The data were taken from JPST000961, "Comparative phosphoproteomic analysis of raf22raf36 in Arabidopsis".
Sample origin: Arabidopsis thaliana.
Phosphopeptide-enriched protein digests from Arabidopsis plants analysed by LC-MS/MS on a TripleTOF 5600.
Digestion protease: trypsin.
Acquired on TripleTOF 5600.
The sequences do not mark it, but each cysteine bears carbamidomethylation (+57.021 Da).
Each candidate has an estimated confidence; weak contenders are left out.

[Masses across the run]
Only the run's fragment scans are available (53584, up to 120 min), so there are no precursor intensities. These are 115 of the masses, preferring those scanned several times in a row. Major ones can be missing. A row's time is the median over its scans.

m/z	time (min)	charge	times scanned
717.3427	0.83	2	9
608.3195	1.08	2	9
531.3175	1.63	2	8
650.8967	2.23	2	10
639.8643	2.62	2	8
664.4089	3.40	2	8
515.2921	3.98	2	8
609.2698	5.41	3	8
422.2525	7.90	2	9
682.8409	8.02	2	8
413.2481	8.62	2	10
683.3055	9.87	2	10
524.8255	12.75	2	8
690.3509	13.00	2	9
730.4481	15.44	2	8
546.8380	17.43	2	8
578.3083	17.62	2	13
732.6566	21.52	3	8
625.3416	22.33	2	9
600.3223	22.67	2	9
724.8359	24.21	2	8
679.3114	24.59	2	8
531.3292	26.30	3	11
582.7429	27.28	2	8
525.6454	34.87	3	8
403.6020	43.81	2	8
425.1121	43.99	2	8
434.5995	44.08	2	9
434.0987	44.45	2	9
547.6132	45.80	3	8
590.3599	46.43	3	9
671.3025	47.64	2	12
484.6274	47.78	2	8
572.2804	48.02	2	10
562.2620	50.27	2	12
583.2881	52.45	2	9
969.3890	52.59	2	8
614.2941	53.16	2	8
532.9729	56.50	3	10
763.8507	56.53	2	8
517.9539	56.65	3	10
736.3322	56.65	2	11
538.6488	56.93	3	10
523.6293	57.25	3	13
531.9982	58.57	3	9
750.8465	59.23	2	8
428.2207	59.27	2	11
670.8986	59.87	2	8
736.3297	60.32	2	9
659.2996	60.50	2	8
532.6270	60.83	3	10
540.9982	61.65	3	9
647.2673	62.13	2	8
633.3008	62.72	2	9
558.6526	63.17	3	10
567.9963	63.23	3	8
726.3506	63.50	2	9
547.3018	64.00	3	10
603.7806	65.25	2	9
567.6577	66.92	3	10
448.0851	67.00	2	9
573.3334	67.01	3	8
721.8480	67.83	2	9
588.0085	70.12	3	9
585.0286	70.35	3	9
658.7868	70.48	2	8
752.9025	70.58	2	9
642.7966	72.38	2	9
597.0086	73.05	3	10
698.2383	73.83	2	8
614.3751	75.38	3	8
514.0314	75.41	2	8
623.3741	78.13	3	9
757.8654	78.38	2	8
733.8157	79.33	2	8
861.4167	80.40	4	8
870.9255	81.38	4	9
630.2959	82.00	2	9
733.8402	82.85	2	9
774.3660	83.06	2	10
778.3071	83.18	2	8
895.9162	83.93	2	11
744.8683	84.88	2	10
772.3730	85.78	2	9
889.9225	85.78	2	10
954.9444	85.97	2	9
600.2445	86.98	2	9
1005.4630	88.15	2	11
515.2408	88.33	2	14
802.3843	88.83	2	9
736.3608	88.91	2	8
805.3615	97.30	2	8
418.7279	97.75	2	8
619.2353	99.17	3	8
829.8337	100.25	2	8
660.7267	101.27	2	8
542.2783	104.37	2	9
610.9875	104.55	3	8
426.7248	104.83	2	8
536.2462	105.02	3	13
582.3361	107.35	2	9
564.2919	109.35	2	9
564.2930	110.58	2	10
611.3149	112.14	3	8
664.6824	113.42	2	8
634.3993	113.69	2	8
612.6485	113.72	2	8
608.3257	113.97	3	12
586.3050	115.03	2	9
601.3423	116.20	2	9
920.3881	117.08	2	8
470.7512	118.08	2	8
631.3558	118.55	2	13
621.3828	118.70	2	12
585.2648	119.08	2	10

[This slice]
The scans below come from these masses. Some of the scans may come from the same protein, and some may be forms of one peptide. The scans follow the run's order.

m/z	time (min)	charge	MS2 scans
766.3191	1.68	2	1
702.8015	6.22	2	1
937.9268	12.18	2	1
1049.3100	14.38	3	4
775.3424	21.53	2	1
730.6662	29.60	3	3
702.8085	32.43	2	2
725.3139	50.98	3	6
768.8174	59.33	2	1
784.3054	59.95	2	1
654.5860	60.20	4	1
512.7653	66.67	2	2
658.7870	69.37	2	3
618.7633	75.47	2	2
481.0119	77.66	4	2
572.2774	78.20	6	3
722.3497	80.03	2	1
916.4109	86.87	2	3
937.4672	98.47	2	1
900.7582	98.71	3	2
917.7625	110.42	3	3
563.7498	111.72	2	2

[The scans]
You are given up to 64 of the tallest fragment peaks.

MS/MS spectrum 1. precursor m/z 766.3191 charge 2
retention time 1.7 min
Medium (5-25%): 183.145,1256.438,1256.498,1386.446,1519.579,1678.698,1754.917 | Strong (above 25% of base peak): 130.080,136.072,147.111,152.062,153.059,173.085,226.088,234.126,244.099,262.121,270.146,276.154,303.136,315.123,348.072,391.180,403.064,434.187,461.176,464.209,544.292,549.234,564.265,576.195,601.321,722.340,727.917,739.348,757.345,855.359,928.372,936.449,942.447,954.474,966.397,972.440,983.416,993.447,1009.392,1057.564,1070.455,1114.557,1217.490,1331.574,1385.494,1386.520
Best hit: AENFSQSS[Phospho]PIDEK, high or AENFSQS[Phospho]SPIDEK, very low
The doubt is over which residue is modified.
From: Histone-lysine N-methyltransferase ASHH2 (ASHH2, Q2LAE1)
Identified fragments, taking the likeliest candidate: 147.111 -> y1, 173.085 -> a2, 234.126 -> internal NF-CO, 262.121 -> internal NF, 276.154 -> y2, 303.136 -> internal SQS, 315.123 -> b3, 391.180 -> y3, 549.234 -> b5, 601.321 -> y5, 757.345 -> y7-H3PO4, 855.359 -> y7, 966.397 -> y8-NH3, 972.440 -> y9-H3PO4, 983.416 -> y8, 1070.455 -> y9, 1217.490 -> y10, 1256.498 -> b11, 1331.574 -> y11, 1385.494 -> b12, 1386.520 -> b12 13C

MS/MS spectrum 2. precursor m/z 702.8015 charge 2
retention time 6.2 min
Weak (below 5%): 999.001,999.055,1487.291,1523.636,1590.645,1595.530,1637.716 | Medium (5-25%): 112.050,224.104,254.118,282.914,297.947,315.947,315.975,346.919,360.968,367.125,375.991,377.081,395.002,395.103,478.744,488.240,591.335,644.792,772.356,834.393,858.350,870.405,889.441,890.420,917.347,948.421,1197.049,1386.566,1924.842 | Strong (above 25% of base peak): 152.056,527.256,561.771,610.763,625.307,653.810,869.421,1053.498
Best hit: SPS[Phospho]PSPFHTPDR, very high
From: Phospholipase-like protein (PEARLI 4) family protein (At4g38550, A0A1P8B5D8)
Identified fragments: 254.118 -> b3-H3PO4, 478.744 -> y8(2+), 488.240 -> y4, 527.256 -> y9(2+), 561.771 -> y10-H3PO4(2+), 610.763 -> y10(2+), 625.307 -> y5, 653.810 -> parent-H3PO4(2+), 772.356 -> y6, 869.421 -> y7, 917.347 -> b8, 1053.498 -> y9

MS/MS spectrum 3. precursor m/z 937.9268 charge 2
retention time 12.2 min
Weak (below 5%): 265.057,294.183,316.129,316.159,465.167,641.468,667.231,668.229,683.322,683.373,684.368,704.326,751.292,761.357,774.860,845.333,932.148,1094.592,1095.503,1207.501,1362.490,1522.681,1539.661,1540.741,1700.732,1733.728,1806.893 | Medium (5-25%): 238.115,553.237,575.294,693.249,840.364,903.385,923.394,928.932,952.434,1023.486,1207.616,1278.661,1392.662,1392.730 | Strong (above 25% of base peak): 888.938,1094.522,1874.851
Best hit: S[Phospho]PAFNALAATFESQNAR, very high
From: Villin-4 (VLN4, O65570)
Identified fragments: 238.115 -> b3-H3PO4, 265.057 -> b2, 316.159 -> internal PAF, 465.167 -> b4-H2O, 575.294 -> y5, 668.229 -> b6, 683.373 -> b7-H3PO4, 704.326 -> y6, 761.357 -> y14-H2O(2+), 888.938 -> parent-H3PO4(2+), 923.394 -> b9, 928.932 -> parent-H2O(2+), 952.434 -> y8, 1023.486 -> y9, 1094.522 -> y10, 1207.616 -> y11, 1278.661 -> y12, 1392.662 -> y13, 1522.681 -> y14-NH3, 1700.732 -> b16, 1874.851 -> parent

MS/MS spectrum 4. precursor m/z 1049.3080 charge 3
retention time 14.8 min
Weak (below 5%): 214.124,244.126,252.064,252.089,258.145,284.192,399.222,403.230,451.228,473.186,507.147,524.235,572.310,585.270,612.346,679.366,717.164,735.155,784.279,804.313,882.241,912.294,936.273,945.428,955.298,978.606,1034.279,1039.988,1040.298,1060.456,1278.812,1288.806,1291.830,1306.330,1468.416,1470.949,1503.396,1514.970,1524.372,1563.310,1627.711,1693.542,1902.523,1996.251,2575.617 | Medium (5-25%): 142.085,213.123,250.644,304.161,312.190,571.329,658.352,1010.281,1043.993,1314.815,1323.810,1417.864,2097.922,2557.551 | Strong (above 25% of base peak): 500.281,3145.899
Best hit: NKKEALPGWIVLLLVSIVGVVM[Oxidation]ALPLLQL as its M+3 isotope, very low
From: Probable ubiquitin-conjugating enzyme E2 33 (UBC33, Q9FK29), if the peptide is right
Identified fragments: 250.644 -> b4(2+), 500.281 -> b4, 571.329 -> b5, 978.606 -> b18-H2O(2+), 1010.281 -> y28(3+), 1514.970 -> y28(2+)

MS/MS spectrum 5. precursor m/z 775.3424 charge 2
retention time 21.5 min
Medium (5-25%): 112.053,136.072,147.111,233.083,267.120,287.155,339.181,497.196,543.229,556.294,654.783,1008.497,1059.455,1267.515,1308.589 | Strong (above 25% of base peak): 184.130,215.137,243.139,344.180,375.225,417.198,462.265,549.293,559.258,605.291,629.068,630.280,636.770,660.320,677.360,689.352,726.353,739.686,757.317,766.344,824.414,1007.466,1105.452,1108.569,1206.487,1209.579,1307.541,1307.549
Best hit: LETTNS[Phospho]FQSSVEK, high
From: Synergin gamma C-terminal domain-containing protein (At1g54920, F4HYL8)
Identified fragments: 147.111 -> y1, 215.137 -> a2, 243.139 -> b2, 339.181 -> y6(2+), 344.180 -> b3, 375.225 -> y3, 462.265 -> y4, 549.293 -> y5, 559.258 -> b5, 605.291 -> y11-H3PO4(2+), 660.320 -> y6-NH3, 677.360 -> y6, 726.353 -> parent-H3PO4(2+), 766.344 -> parent-H2O(2+), 824.414 -> y7, 1007.466 -> y9-H3PO4, 1105.452 -> y9, 1108.569 -> y10-H3PO4, 1206.487 -> y10, 1209.579 -> y11-H3PO4, 1307.549 -> y11

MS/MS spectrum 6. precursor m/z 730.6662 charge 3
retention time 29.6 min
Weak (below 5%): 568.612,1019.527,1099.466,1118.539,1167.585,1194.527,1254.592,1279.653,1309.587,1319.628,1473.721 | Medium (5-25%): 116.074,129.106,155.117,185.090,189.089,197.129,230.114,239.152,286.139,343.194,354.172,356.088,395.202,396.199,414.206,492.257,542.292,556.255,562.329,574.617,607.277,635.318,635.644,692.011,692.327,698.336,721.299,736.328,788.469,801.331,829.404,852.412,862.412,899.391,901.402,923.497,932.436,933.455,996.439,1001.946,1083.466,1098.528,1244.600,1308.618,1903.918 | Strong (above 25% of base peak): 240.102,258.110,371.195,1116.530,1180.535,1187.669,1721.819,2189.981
Best hit: TSSIPS[Phospho]TQKPSPVEDSFM[Oxidation]R, low or TSS[Phospho]IPSTQKPSPVEDSFM[Oxidation]R, very low or TSSIPST[Phospho]QKPSPVEDSFM[Oxidation]R, very low or TS[Phospho]SIPSTQKPSPVEDSFM[Oxidation]R, very low
The doubt is over which residue is modified.
From: Protein PHOSPHATE STARVATION RESPONSE 1 (PHR1, Q94CL7)
Identified fragments, taking the likeliest candidate: 189.089 -> b2, 258.110 -> b3-H2O, 371.195 -> b4-H2O, 492.257 -> y4-CH4SO, 556.255 -> y4, 607.277 -> y5-CH4SO, 736.328 -> y6-CH4SO, 852.412 -> b16-H2O(2+), 899.391 -> y7, 901.402 -> y15(2+), 932.436 -> y8-CH4SO, 996.439 -> y8, 1083.466 -> y9, 1116.530 -> y10-CH4SO, 1180.535 -> y10, 1194.527 -> b11, 1308.618 -> y11, 1473.721 -> y13-CH4SO, 1721.819 -> b16, 1903.918 -> y17-H3PO4, 2189.981 -> parent

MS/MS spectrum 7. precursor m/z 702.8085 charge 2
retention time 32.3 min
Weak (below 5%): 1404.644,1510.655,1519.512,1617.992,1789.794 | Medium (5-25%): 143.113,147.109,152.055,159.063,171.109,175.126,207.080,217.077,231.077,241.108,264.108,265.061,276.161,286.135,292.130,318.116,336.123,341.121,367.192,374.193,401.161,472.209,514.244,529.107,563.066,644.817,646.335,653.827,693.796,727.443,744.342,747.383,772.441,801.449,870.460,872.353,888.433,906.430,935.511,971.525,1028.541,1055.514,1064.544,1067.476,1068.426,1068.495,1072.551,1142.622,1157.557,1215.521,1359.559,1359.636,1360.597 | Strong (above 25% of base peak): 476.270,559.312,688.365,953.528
Best hit: M[Oxidation]STTS[Phospho]LPDSITR, high
From: Serine/threonine-protein kinase 1 (SIK1, O24527)
Identified fragments: 175.126 -> y1, 207.080 -> a2, 276.161 -> y2, 318.116 -> b3-H2O, 336.123 -> b3, 476.270 -> y4, 514.244 -> internal PDSIT, 653.827 -> parent-H3PO4(2+), 688.365 -> y6, 693.796 -> parent-H2O(2+), 801.449 -> y7, 870.460 -> y8-H3PO4, 971.525 -> y9-H3PO4, 1072.551 -> y10-H3PO4

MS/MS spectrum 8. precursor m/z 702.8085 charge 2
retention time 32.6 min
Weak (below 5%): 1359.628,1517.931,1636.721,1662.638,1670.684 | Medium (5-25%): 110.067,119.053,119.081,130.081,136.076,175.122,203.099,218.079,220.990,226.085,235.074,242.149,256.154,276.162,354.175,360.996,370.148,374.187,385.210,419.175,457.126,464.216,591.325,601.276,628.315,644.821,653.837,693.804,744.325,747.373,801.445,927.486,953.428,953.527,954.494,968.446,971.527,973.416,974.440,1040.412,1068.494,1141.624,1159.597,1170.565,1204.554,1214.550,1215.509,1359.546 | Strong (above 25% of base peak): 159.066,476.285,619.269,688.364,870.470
The same precursor as scan 7 and at about the same time. Shared peaks include that scan's y1, y2, y6 and y7.
Best hit: M[Oxidation]STTS[Phospho]LPDSITR, very high
From: Serine/threonine-protein kinase 1 (SIK1, O24527)
Identified fragments: 175.122 -> y1, 203.099 -> internal TT, 235.074 -> b2, 276.162 -> y2, 476.285 -> y4, 591.325 -> y5, 619.269 -> b6-H3PO4, 653.837 -> parent-H3PO4(2+), 688.364 -> y6, 693.804 -> parent-H2O(2+), 801.445 -> y7, 870.470 -> y8-H3PO4, 968.446 -> y8, 971.527 -> y9-H3PO4, 1159.597 -> y11-H3PO4, 1170.565 -> y10

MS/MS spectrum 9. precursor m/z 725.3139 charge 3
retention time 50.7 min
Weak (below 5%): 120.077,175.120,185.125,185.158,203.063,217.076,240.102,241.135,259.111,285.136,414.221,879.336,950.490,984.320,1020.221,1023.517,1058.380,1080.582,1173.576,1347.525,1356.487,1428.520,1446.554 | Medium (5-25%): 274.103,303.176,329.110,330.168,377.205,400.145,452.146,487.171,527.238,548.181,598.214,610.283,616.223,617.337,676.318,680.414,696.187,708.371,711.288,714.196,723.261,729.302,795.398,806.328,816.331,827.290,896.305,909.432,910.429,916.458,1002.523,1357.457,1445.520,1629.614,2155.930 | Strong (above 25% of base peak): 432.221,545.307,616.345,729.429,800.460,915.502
Best hit: SDS[Phospho]QSELSSGNSDALAIEQR, moderate or S[Phospho]DSQSELSSGNSDALAIEQR, very low or SDSQS[Phospho]ELSSGNSDALAIEQR, very low
The doubt is over which residue is modified.
From: Brefeldin A-inhibited guanine nucleotide-exchange protein 3 (BIG3, Q9LPC5)
Identified fragments, taking the likeliest candidate: 175.120 -> y1, 185.125 -> internal AL, 203.063 -> b2, 274.103 -> internal SDA, 303.176 -> y2, 330.168 -> internal SEL, 400.145 -> b4-H3PO4, 414.221 -> y3-H2O, 432.221 -> y3, 487.171 -> b5-H3PO4, 545.307 -> y4, 616.223 -> b6-H3PO4, 616.345 -> y5, 617.337 -> y5 13C, 696.187 -> b6-H2O, 714.196 -> b6, 729.302 -> b7-H3PO4, 729.429 -> y6, 795.398 -> y15(2+), 800.460 -> y7, 816.331 -> b8-H3PO4, 827.290 -> b7, 896.305 -> b8-H2O, 915.502 -> y8, 984.320 -> b9-NH3, 1002.523 -> y9, 1058.380 -> b10, 1173.576 -> y11, 1347.525 -> b14-H3PO4, 1356.487 -> b13-H2O, 1357.457 -> b13-NH3, 1428.520 -> b14-NH3, 1445.520 -> b14, 1629.614 -> b16

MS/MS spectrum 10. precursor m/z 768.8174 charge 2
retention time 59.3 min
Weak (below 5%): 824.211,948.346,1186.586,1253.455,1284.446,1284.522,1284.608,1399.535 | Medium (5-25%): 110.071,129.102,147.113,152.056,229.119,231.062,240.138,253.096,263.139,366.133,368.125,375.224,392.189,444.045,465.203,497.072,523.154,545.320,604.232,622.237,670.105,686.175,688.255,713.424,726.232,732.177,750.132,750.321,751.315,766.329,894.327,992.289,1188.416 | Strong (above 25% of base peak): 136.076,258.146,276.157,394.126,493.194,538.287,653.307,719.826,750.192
Best hit: HDDSS[Phospho]DSPAPVTTK, low or HDDS[Phospho]SDSPAPVTTK, very low or HDDSSDS[Phospho]PAPVTTK, very low
The doubt is over which residue is modified.
From: H/ACA ribonucleoprotein complex subunit 4 (CBF5, Q9LD90)
Identified fragments, taking the likeliest candidate: 110.071 -> immonium H, 129.102 -> y1-H2O, 147.113 -> y1, 253.096 -> b2, 368.125 -> b3, 545.320 -> y5, 713.424 -> y7, 719.826 -> parent-H3PO4(2+), 726.232 -> b7-H3PO4, 824.211 -> b7, 894.327 -> b9-H3PO4, 992.289 -> b9, 1186.586 -> y12-H3PO4, 1188.416 -> b11, 1284.522 -> y12, 1399.535 -> y13

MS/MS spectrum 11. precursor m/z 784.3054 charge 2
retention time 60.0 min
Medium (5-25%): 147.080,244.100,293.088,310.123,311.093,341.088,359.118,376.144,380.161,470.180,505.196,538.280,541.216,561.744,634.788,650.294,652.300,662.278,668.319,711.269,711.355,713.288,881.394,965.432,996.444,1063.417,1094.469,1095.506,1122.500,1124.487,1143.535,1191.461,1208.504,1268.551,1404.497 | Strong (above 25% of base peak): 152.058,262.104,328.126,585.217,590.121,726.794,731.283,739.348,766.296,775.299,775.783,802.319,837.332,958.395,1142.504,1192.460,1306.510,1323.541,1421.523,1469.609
Best hit: SNGS[Phospho]PSRAPEENDQ, high
From: RanBP2-type zinc finger protein At1g67325 (At1g67325, Q8GZ43)
Identified fragments: 147.080 -> y1, 244.100 -> y2-H2O, 262.104 -> y2, 328.126 -> b4-H3PO4, 359.118 -> y3-NH3, 376.144 -> y3, 470.180 -> internal PEEN, 505.196 -> y4, 585.217 -> internal PEEND, 634.788 -> y12-H3PO4(2+), 662.278 -> b13-H3PO4(2+), 668.319 -> b7-H3PO4, 711.269 -> b13(2+), 713.288 -> y6-H2O, 731.283 -> y6, 739.348 -> b8-H3PO4, 766.296 -> b7, 775.299 -> parent-H2O(2+), 775.783 -> parent-NH3(2+), 802.319 -> y7, 837.332 -> b8, 958.395 -> y8, 965.432 -> b10-H3PO4, 1063.417 -> b10, 1094.469 -> b11-H3PO4, 1124.487 -> y10-H2O, 1142.504 -> y10, 1192.460 -> b11, 1208.504 -> b12-H3PO4, 1268.551 -> y12-H3PO4, 1306.510 -> b12, 1323.541 -> b13-H3PO4, 1404.497 -> b13-NH3, 1421.523 -> b13

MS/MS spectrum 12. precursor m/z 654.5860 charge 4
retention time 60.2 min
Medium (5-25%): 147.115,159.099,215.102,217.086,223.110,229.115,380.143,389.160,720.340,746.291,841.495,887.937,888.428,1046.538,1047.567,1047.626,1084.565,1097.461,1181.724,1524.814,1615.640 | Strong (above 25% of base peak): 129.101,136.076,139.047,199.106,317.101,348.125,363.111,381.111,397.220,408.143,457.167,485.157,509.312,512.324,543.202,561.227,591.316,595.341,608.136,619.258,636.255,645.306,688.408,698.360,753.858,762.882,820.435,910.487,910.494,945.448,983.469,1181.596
Best hit: NAKVVTIDSYEDVPTYSEESLKK, high
From: Cysteine proteinase RD21A (RD21A, P43297)
Identified fragments: 129.101 -> y1-H2O, 136.076 -> immonium Y, 147.115 -> y1, 380.143 -> internal SYE, 408.143 -> internal YED, 512.324 -> b5, 591.316 -> y10(2+), 698.360 -> y12(2+), 762.882 -> y13(2+), 820.435 -> y7, 841.495 -> b8, 887.937 -> y15(2+), 888.428 -> y15(2+) 13C, 910.494 -> b9-H2O, 945.448 -> y16(2+), 1084.565 -> y9, 1181.596 -> y10

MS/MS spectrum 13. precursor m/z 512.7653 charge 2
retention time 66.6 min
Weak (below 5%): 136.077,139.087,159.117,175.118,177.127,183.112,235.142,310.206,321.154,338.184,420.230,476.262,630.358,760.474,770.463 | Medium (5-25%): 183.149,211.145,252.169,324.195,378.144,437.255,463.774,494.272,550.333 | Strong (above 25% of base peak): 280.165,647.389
Best hit: S[Phospho]PLPLVYR, very high
From: hypothetical protein (AT9943_LOCUS18664, A0A7G2F6T4)
Identified fragments: 136.077 -> immonium Y, 175.118 -> y1, 183.149 -> internal PL-CO, 211.145 -> internal PL, 280.165 -> b3-H3PO4, 321.154 -> y2-NH3, 324.195 -> y5(2+), 338.184 -> y2, 378.144 -> b3, 420.230 -> y3-NH3, 437.255 -> y3, 463.774 -> parent-H3PO4(2+), 550.333 -> y4, 630.358 -> y5-NH3, 647.389 -> y5, 760.474 -> y6

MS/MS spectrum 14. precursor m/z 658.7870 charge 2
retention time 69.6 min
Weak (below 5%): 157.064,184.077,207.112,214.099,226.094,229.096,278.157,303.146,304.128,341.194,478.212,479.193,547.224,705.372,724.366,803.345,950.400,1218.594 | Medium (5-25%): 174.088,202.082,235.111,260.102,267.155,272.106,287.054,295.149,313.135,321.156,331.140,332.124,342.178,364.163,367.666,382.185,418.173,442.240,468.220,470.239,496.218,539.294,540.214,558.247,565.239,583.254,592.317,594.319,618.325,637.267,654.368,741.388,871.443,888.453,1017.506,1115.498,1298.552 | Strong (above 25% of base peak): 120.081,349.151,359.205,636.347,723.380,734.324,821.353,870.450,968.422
Best hit: NSFFSPPT[Phospho]PSR, high
From: Protein IQ-DOMAIN 2 (IQD2, Q93ZH7)
Identified fragments: 120.081 -> immonium F, 174.088 -> a2, 202.082 -> b2, 207.112 -> internal SF-CO, 235.111 -> internal SF, 321.156 -> a3, 331.140 -> b3-H2O, 332.124 -> b3-NH3, 341.194 -> y3-H2O, 342.178 -> y3-NH3, 349.151 -> b3, 359.205 -> y3, 367.666 -> y6(2+), 442.240 -> y4-H3PO4, 468.220 -> a4, 478.212 -> b4-H2O, 479.193 -> b4-NH3, 496.218 -> b4, 539.294 -> y5-H3PO4, 540.214 -> y4, 558.247 -> y9(2+), 565.239 -> b5-H2O, 583.254 -> b5, 636.347 -> y6-H3PO4, 637.267 -> y5, 723.380 -> y7-H3PO4, 734.324 -> y6, 803.345 -> y7-H2O, 821.353 -> y7, 870.450 -> y8-H3PO4, 871.443 -> y8-H3PO4 13C, 950.400 -> y8-H2O, 968.422 -> y8, 1017.506 -> y9-H3PO4, 1115.498 -> y9

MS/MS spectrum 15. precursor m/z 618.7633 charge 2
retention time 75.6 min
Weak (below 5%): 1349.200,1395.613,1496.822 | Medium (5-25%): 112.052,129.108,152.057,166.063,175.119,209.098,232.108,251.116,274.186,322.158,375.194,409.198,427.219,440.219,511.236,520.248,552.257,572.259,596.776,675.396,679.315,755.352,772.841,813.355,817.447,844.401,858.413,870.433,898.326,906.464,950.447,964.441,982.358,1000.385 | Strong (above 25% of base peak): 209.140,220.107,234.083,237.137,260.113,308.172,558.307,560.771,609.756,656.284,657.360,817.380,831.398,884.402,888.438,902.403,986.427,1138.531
Best hit: no confident match

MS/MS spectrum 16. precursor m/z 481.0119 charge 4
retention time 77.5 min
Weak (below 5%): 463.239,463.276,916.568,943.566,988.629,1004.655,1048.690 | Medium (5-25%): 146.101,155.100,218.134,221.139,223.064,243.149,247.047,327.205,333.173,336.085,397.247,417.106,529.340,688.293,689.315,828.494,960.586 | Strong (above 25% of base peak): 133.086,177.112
Best hit: KHSVKFLRPFYQVSAN, low
From: catalase (At1g20620, C0Z2I6), if the peptide is right
Identified fragments: 243.149 -> b6(3+)

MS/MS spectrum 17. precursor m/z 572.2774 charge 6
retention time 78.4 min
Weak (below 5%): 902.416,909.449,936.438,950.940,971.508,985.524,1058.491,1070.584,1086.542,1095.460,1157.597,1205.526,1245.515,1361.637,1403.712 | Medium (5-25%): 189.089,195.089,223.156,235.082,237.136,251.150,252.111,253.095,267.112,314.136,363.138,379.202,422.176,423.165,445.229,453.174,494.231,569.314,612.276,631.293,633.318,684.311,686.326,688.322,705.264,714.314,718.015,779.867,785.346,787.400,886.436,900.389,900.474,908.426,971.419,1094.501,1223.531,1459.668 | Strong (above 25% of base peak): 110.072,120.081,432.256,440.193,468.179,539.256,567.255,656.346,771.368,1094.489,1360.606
Best hit: SENHVFADAIGHHIQNVVVHEGEHDSHGSIR as its M+1 isotope, high
From: AT4G23670 protein (At4g23670, Q9SUR0)
Identified fragments: 110.072 -> immonium H, 120.081 -> immonium F, 189.089 -> a2, 195.089 -> internal GH, 223.156 -> internal HI-CO, 237.136 -> internal HV, 251.150 -> internal HI, 252.111 -> internal NH, 253.095 -> internal HD, 267.112 -> internal HE, 379.202 -> internal HIQ, 432.256 -> y4, 440.193 -> a4, 445.229 -> internal IGHH, 453.174 -> internal HEGE, 468.179 -> b4, 539.256 -> y10-NH3(2+), 567.255 -> b5, 569.314 -> y5, 612.276 -> y11(2+), 631.293 -> b12-NH3(2+), 656.346 -> y6, 686.326 -> parent(5+), 714.314 -> b6, 771.368 -> y7, 779.867 -> y14(2+), 785.346 -> b7, 886.436 -> y16(2+), 900.389 -> b8, 908.426 -> y8, 971.419 -> b9, 1094.501 -> y10, 1205.526 -> y11-H2O, 1223.531 -> y11, 1360.606 -> y12, 1459.668 -> y13

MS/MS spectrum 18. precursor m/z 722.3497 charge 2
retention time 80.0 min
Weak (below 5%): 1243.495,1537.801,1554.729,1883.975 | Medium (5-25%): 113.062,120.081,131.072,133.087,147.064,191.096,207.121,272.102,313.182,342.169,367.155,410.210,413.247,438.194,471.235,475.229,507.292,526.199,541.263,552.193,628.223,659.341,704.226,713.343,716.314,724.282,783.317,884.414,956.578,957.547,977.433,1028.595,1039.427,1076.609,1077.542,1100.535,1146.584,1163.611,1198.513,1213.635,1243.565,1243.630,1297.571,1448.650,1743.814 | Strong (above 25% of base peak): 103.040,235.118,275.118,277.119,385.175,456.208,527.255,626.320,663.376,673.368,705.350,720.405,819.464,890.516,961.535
Best hit: S[Phospho]ISDAAVGGVNFVK, high
From: Stress-induced protein KIN2 (KIN2, P31169)
Identified fragments: 120.081 -> immonium F, 313.182 -> internal VGGV, 385.175 -> b4-H3PO4, 456.208 -> b5-H3PO4, 507.292 -> y4, 527.255 -> b6-H3PO4, 626.320 -> b7-H3PO4, 663.376 -> y6, 673.368 -> parent-H3PO4(2+), 713.343 -> parent-H2O(2+), 720.405 -> y7, 724.282 -> b7, 819.464 -> y8, 890.516 -> y9, 961.535 -> y10, 1076.609 -> y11, 1100.535 -> b12-H3PO4, 1146.584 -> y12-NH3, 1163.611 -> y12, 1198.513 -> b12, 1297.571 -> b13

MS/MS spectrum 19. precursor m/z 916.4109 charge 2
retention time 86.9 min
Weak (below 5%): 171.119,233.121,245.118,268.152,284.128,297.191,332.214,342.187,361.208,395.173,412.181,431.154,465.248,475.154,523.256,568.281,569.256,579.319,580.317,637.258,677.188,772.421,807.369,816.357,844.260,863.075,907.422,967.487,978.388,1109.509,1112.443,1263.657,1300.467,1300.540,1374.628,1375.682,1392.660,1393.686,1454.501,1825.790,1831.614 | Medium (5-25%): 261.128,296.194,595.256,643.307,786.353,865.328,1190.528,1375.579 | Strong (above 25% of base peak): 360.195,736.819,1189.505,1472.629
Best hit: M[Oxidation]LVPGEPNISY[Phospho]ICSR, high
From: Shaggy-related protein kinase theta (ASK8, Q96287)
Identified fragments: 245.118 -> y2-NH3, 261.128 -> b2, 284.128 -> internal PGE, 296.194 -> b3-CH4SO, 342.187 -> b3-H2O, 360.195 -> b3, 579.319 -> b6-CH4SO, 595.256 -> y9(2+), 643.307 -> b6, 736.819 -> y12(2+), 786.353 -> y13(2+), 865.328 -> y6, 907.422 -> parent-H2O(2+), 967.487 -> b9, 1189.505 -> y9, 1190.528 -> y9 13C, 1300.540 -> y10-H2O, 1375.579 -> y11, 1472.629 -> y12

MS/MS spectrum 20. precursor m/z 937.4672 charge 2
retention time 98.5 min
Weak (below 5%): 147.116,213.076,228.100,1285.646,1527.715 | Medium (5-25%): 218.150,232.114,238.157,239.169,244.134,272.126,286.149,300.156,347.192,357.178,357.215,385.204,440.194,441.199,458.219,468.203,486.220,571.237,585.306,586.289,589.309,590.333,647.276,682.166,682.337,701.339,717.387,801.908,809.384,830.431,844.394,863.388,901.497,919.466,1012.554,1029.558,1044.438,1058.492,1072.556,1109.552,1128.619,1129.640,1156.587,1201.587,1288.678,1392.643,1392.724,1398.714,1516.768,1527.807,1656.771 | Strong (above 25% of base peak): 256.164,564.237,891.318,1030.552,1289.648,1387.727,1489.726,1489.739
Best hit: ADVAEVCVQALQLEEAK as its M+1 isotope, high
From: Uncharacterized protein At2g37660, chloroplastic (At2g37660, O80934)
Identified fragments: 147.116 -> y1, 218.150 -> y2, 286.149 -> b3, 300.156 -> internal VAE, 347.192 -> y3, 357.178 -> b4, 458.219 -> y4-H2O, 468.203 -> b5-H2O, 486.220 -> b5, 585.306 -> b6, 589.309 -> y5, 717.387 -> y6, 830.431 -> y7, 844.394 -> b8, 901.497 -> y8, 1012.554 -> y9-NH3, 1029.558 -> y9, 1030.552 -> y9 13C, 1128.619 -> y10, 1129.640 -> y10 13C, 1156.587 -> b11, 1288.678 -> y11, 1387.727 -> y12, 1516.768 -> y13

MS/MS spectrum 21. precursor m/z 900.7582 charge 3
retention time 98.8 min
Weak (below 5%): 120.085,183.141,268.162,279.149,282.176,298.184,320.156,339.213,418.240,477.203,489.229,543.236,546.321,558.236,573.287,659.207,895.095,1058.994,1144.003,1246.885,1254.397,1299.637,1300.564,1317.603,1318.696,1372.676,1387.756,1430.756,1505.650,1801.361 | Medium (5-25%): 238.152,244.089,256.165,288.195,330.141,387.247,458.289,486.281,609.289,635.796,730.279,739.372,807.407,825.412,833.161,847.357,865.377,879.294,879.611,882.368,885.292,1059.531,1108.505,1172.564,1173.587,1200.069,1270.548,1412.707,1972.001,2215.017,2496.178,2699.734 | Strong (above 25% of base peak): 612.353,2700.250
Best hit: FGPLASGLENETTLPSYGSS[Phospho]PPRDK, moderate or FGPLASGLENETTLPSYGS[Phospho]SPPRDK, very low
The doubt is over which residue is modified.
From: Regulator of Vps4 activity in the MVB pathway protein (ISTL4, F4JNM2)
Identified fragments, taking the likeliest candidate: 120.085 -> a1, 418.240 -> y3, 486.281 -> b5, 573.287 -> b6, 612.353 -> y5, 635.796 -> y11(2+), 659.207 -> internal PSYGSS[Phospho], 825.412 -> y8-H3PO4, 895.095 -> parent-NH3(3+), 1058.994 -> y20-H3PO4(2+), 1172.564 -> y11-H3PO4, 1173.587 -> y11-H3PO4 13C, 1200.069 -> y22(2+), 1270.548 -> y11, 1299.637 -> b13-H2O, 1300.564 -> b13-NH3, 1317.603 -> b13, 1412.707 -> b14-H2O, 1430.756 -> b14, 2215.017 -> y20, 2496.178 -> y23, 2700.250 -> parent

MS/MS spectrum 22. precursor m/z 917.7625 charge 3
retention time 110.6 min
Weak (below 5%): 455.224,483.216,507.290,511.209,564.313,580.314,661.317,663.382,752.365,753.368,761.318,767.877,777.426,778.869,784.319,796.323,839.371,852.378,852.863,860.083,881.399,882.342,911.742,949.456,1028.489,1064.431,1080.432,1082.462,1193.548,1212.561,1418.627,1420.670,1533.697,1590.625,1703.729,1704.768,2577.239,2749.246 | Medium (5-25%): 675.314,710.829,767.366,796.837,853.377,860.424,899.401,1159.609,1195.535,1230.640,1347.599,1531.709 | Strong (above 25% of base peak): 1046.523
Best hit: T[Phospho]AVTELAEAVEYYGKYDT[Phospho]AKIVR as its M+1 isotope, very low or TAVT[Phospho]ELAEAVEYYGKYDT[Phospho]AKIVR as its M+1 isotope, very low or TAVT[Phospho]ELAEAVEYYGKY[Phospho]DTAKIVR as its M+1 isotope, very low or T[Phospho]AVTELAEAVEYYGKY[Phospho]DTAKIVR as its M+1 isotope, very low
The doubt is over which residue is modified.
From: Uncharacterized protein At2g20950 (At2g20950, Q9SKR6), if the peptide is right
Identified fragments, taking the likeliest candidate: 778.869 -> y12(2+), 853.377 -> b15(2+), 911.742 -> parent-NH3(3+), 1028.489 -> y17(2+), 1230.640 -> y10

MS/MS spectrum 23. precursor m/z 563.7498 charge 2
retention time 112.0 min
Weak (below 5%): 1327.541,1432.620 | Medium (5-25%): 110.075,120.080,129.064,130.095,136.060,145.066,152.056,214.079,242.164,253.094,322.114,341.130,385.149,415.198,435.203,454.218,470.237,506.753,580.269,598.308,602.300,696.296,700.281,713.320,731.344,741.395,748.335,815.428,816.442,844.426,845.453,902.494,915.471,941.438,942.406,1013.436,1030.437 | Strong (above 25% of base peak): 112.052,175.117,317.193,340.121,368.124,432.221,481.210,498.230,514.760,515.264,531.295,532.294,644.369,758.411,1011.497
Best hit: GS[Phospho]SGNLVDAAR, moderate or GSS[Phospho]GNLVDAAR, very low
The doubt is over which residue is modified.
From: Small GTPase LIP1 (LIP1, Q9C5J9) (or a close relative)
Identified fragments, taking the likeliest candidate: 175.117 -> y1, 214.079 -> b3-H3PO4, 317.193 -> y3, 385.149 -> b5-H3PO4, 415.198 -> y4-NH3, 432.221 -> y4, 498.230 -> b6-H3PO4, 514.760 -> parent-H3PO4(2+), 531.295 -> y5, 644.369 -> y6, 741.395 -> y7-NH3, 758.411 -> y7, 815.428 -> y8, 902.494 -> y9

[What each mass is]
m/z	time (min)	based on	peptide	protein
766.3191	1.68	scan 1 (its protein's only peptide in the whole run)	AENFSQSS[Phospho]PIDEK (site uncertain)	ASHH2 (rests on one peptide)
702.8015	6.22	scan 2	SPS[Phospho]PSPFHTPDR	Phospholipase-like protein (PEARLI 4) family protein (A0A1P8B5D8)
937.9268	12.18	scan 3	S[Phospho]PAFNALAATFESQNAR	VLN4
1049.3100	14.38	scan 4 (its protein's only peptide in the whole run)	NKKEALPGWIVLLLVSIVGVVM[Oxidation]ALPLLQL as its M+3 isotope (only a guess)	UBC33, if the peptide is right (rests on one peptide)
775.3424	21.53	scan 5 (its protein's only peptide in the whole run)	LETTNS[Phospho]FQSSVEK	Synergin gamma C-terminal domain-containing protein (F4HYL8) (rests on one peptide)
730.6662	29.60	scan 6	TSSIPS[Phospho]TQKPSPVEDSFM[Oxidation]R (site uncertain)	PHR1
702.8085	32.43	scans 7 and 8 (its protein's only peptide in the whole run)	M[Oxidation]STTS[Phospho]LPDSITR	SIK1 (rests on one peptide)
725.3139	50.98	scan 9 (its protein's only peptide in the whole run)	SDS[Phospho]QSELSSGNSDALAIEQR (site uncertain)	BIG3 (rests on one peptide)
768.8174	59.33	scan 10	HDDSS[Phospho]DSPAPVTTK (site uncertain)	CBF5
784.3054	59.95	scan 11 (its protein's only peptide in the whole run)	SNGS[Phospho]PSRAPEENDQ	At1g67325 (rests on one peptide)
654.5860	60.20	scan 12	NAKVVTIDSYEDVPTYSEESLKK	RD21A
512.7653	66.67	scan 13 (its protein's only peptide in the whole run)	S[Phospho]PLPLVYR	hypothetical protein (A0A7G2F6T4) (rests on one peptide)
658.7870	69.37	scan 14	NSFFSPPT[Phospho]PSR	IQD2
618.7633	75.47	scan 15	unlabelled	-
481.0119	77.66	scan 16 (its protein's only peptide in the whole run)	KHSVKFLRPFYQVSAN (uncertain)	catalase (C0Z2I6), if the peptide is right (rests on one peptide)
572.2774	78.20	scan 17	SENHVFADAIGHHIQNVVVHEGEHDSHGSIR as its M+1 isotope	AT4G23670 protein (Q9SUR0)
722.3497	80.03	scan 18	S[Phospho]ISDAAVGGVNFVK	KIN2
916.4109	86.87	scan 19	M[Oxidation]LVPGEPNISY[Phospho]ICSR	ASK8
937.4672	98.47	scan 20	ADVAEVCVQALQLEEAK as its M+1 isotope	At2g37660
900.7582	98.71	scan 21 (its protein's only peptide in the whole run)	FGPLASGLENETTLPSYGSS[Phospho]PPRDK (site uncertain)	ISTL4 (rests on one peptide)
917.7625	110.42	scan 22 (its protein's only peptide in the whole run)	T[Phospho]AVTELAEAVEYYGKYDT[Phospho]AKIVR as its M+1 isotope (only a guess)	Uncharacterized protein At2g20950 (Q9SKR6), if the peptide is right (rests on one peptide)
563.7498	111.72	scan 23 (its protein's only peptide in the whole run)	GS[Phospho]SGNLVDAAR (site uncertain)	LIP1 (or a close relative) (rests on one peptide)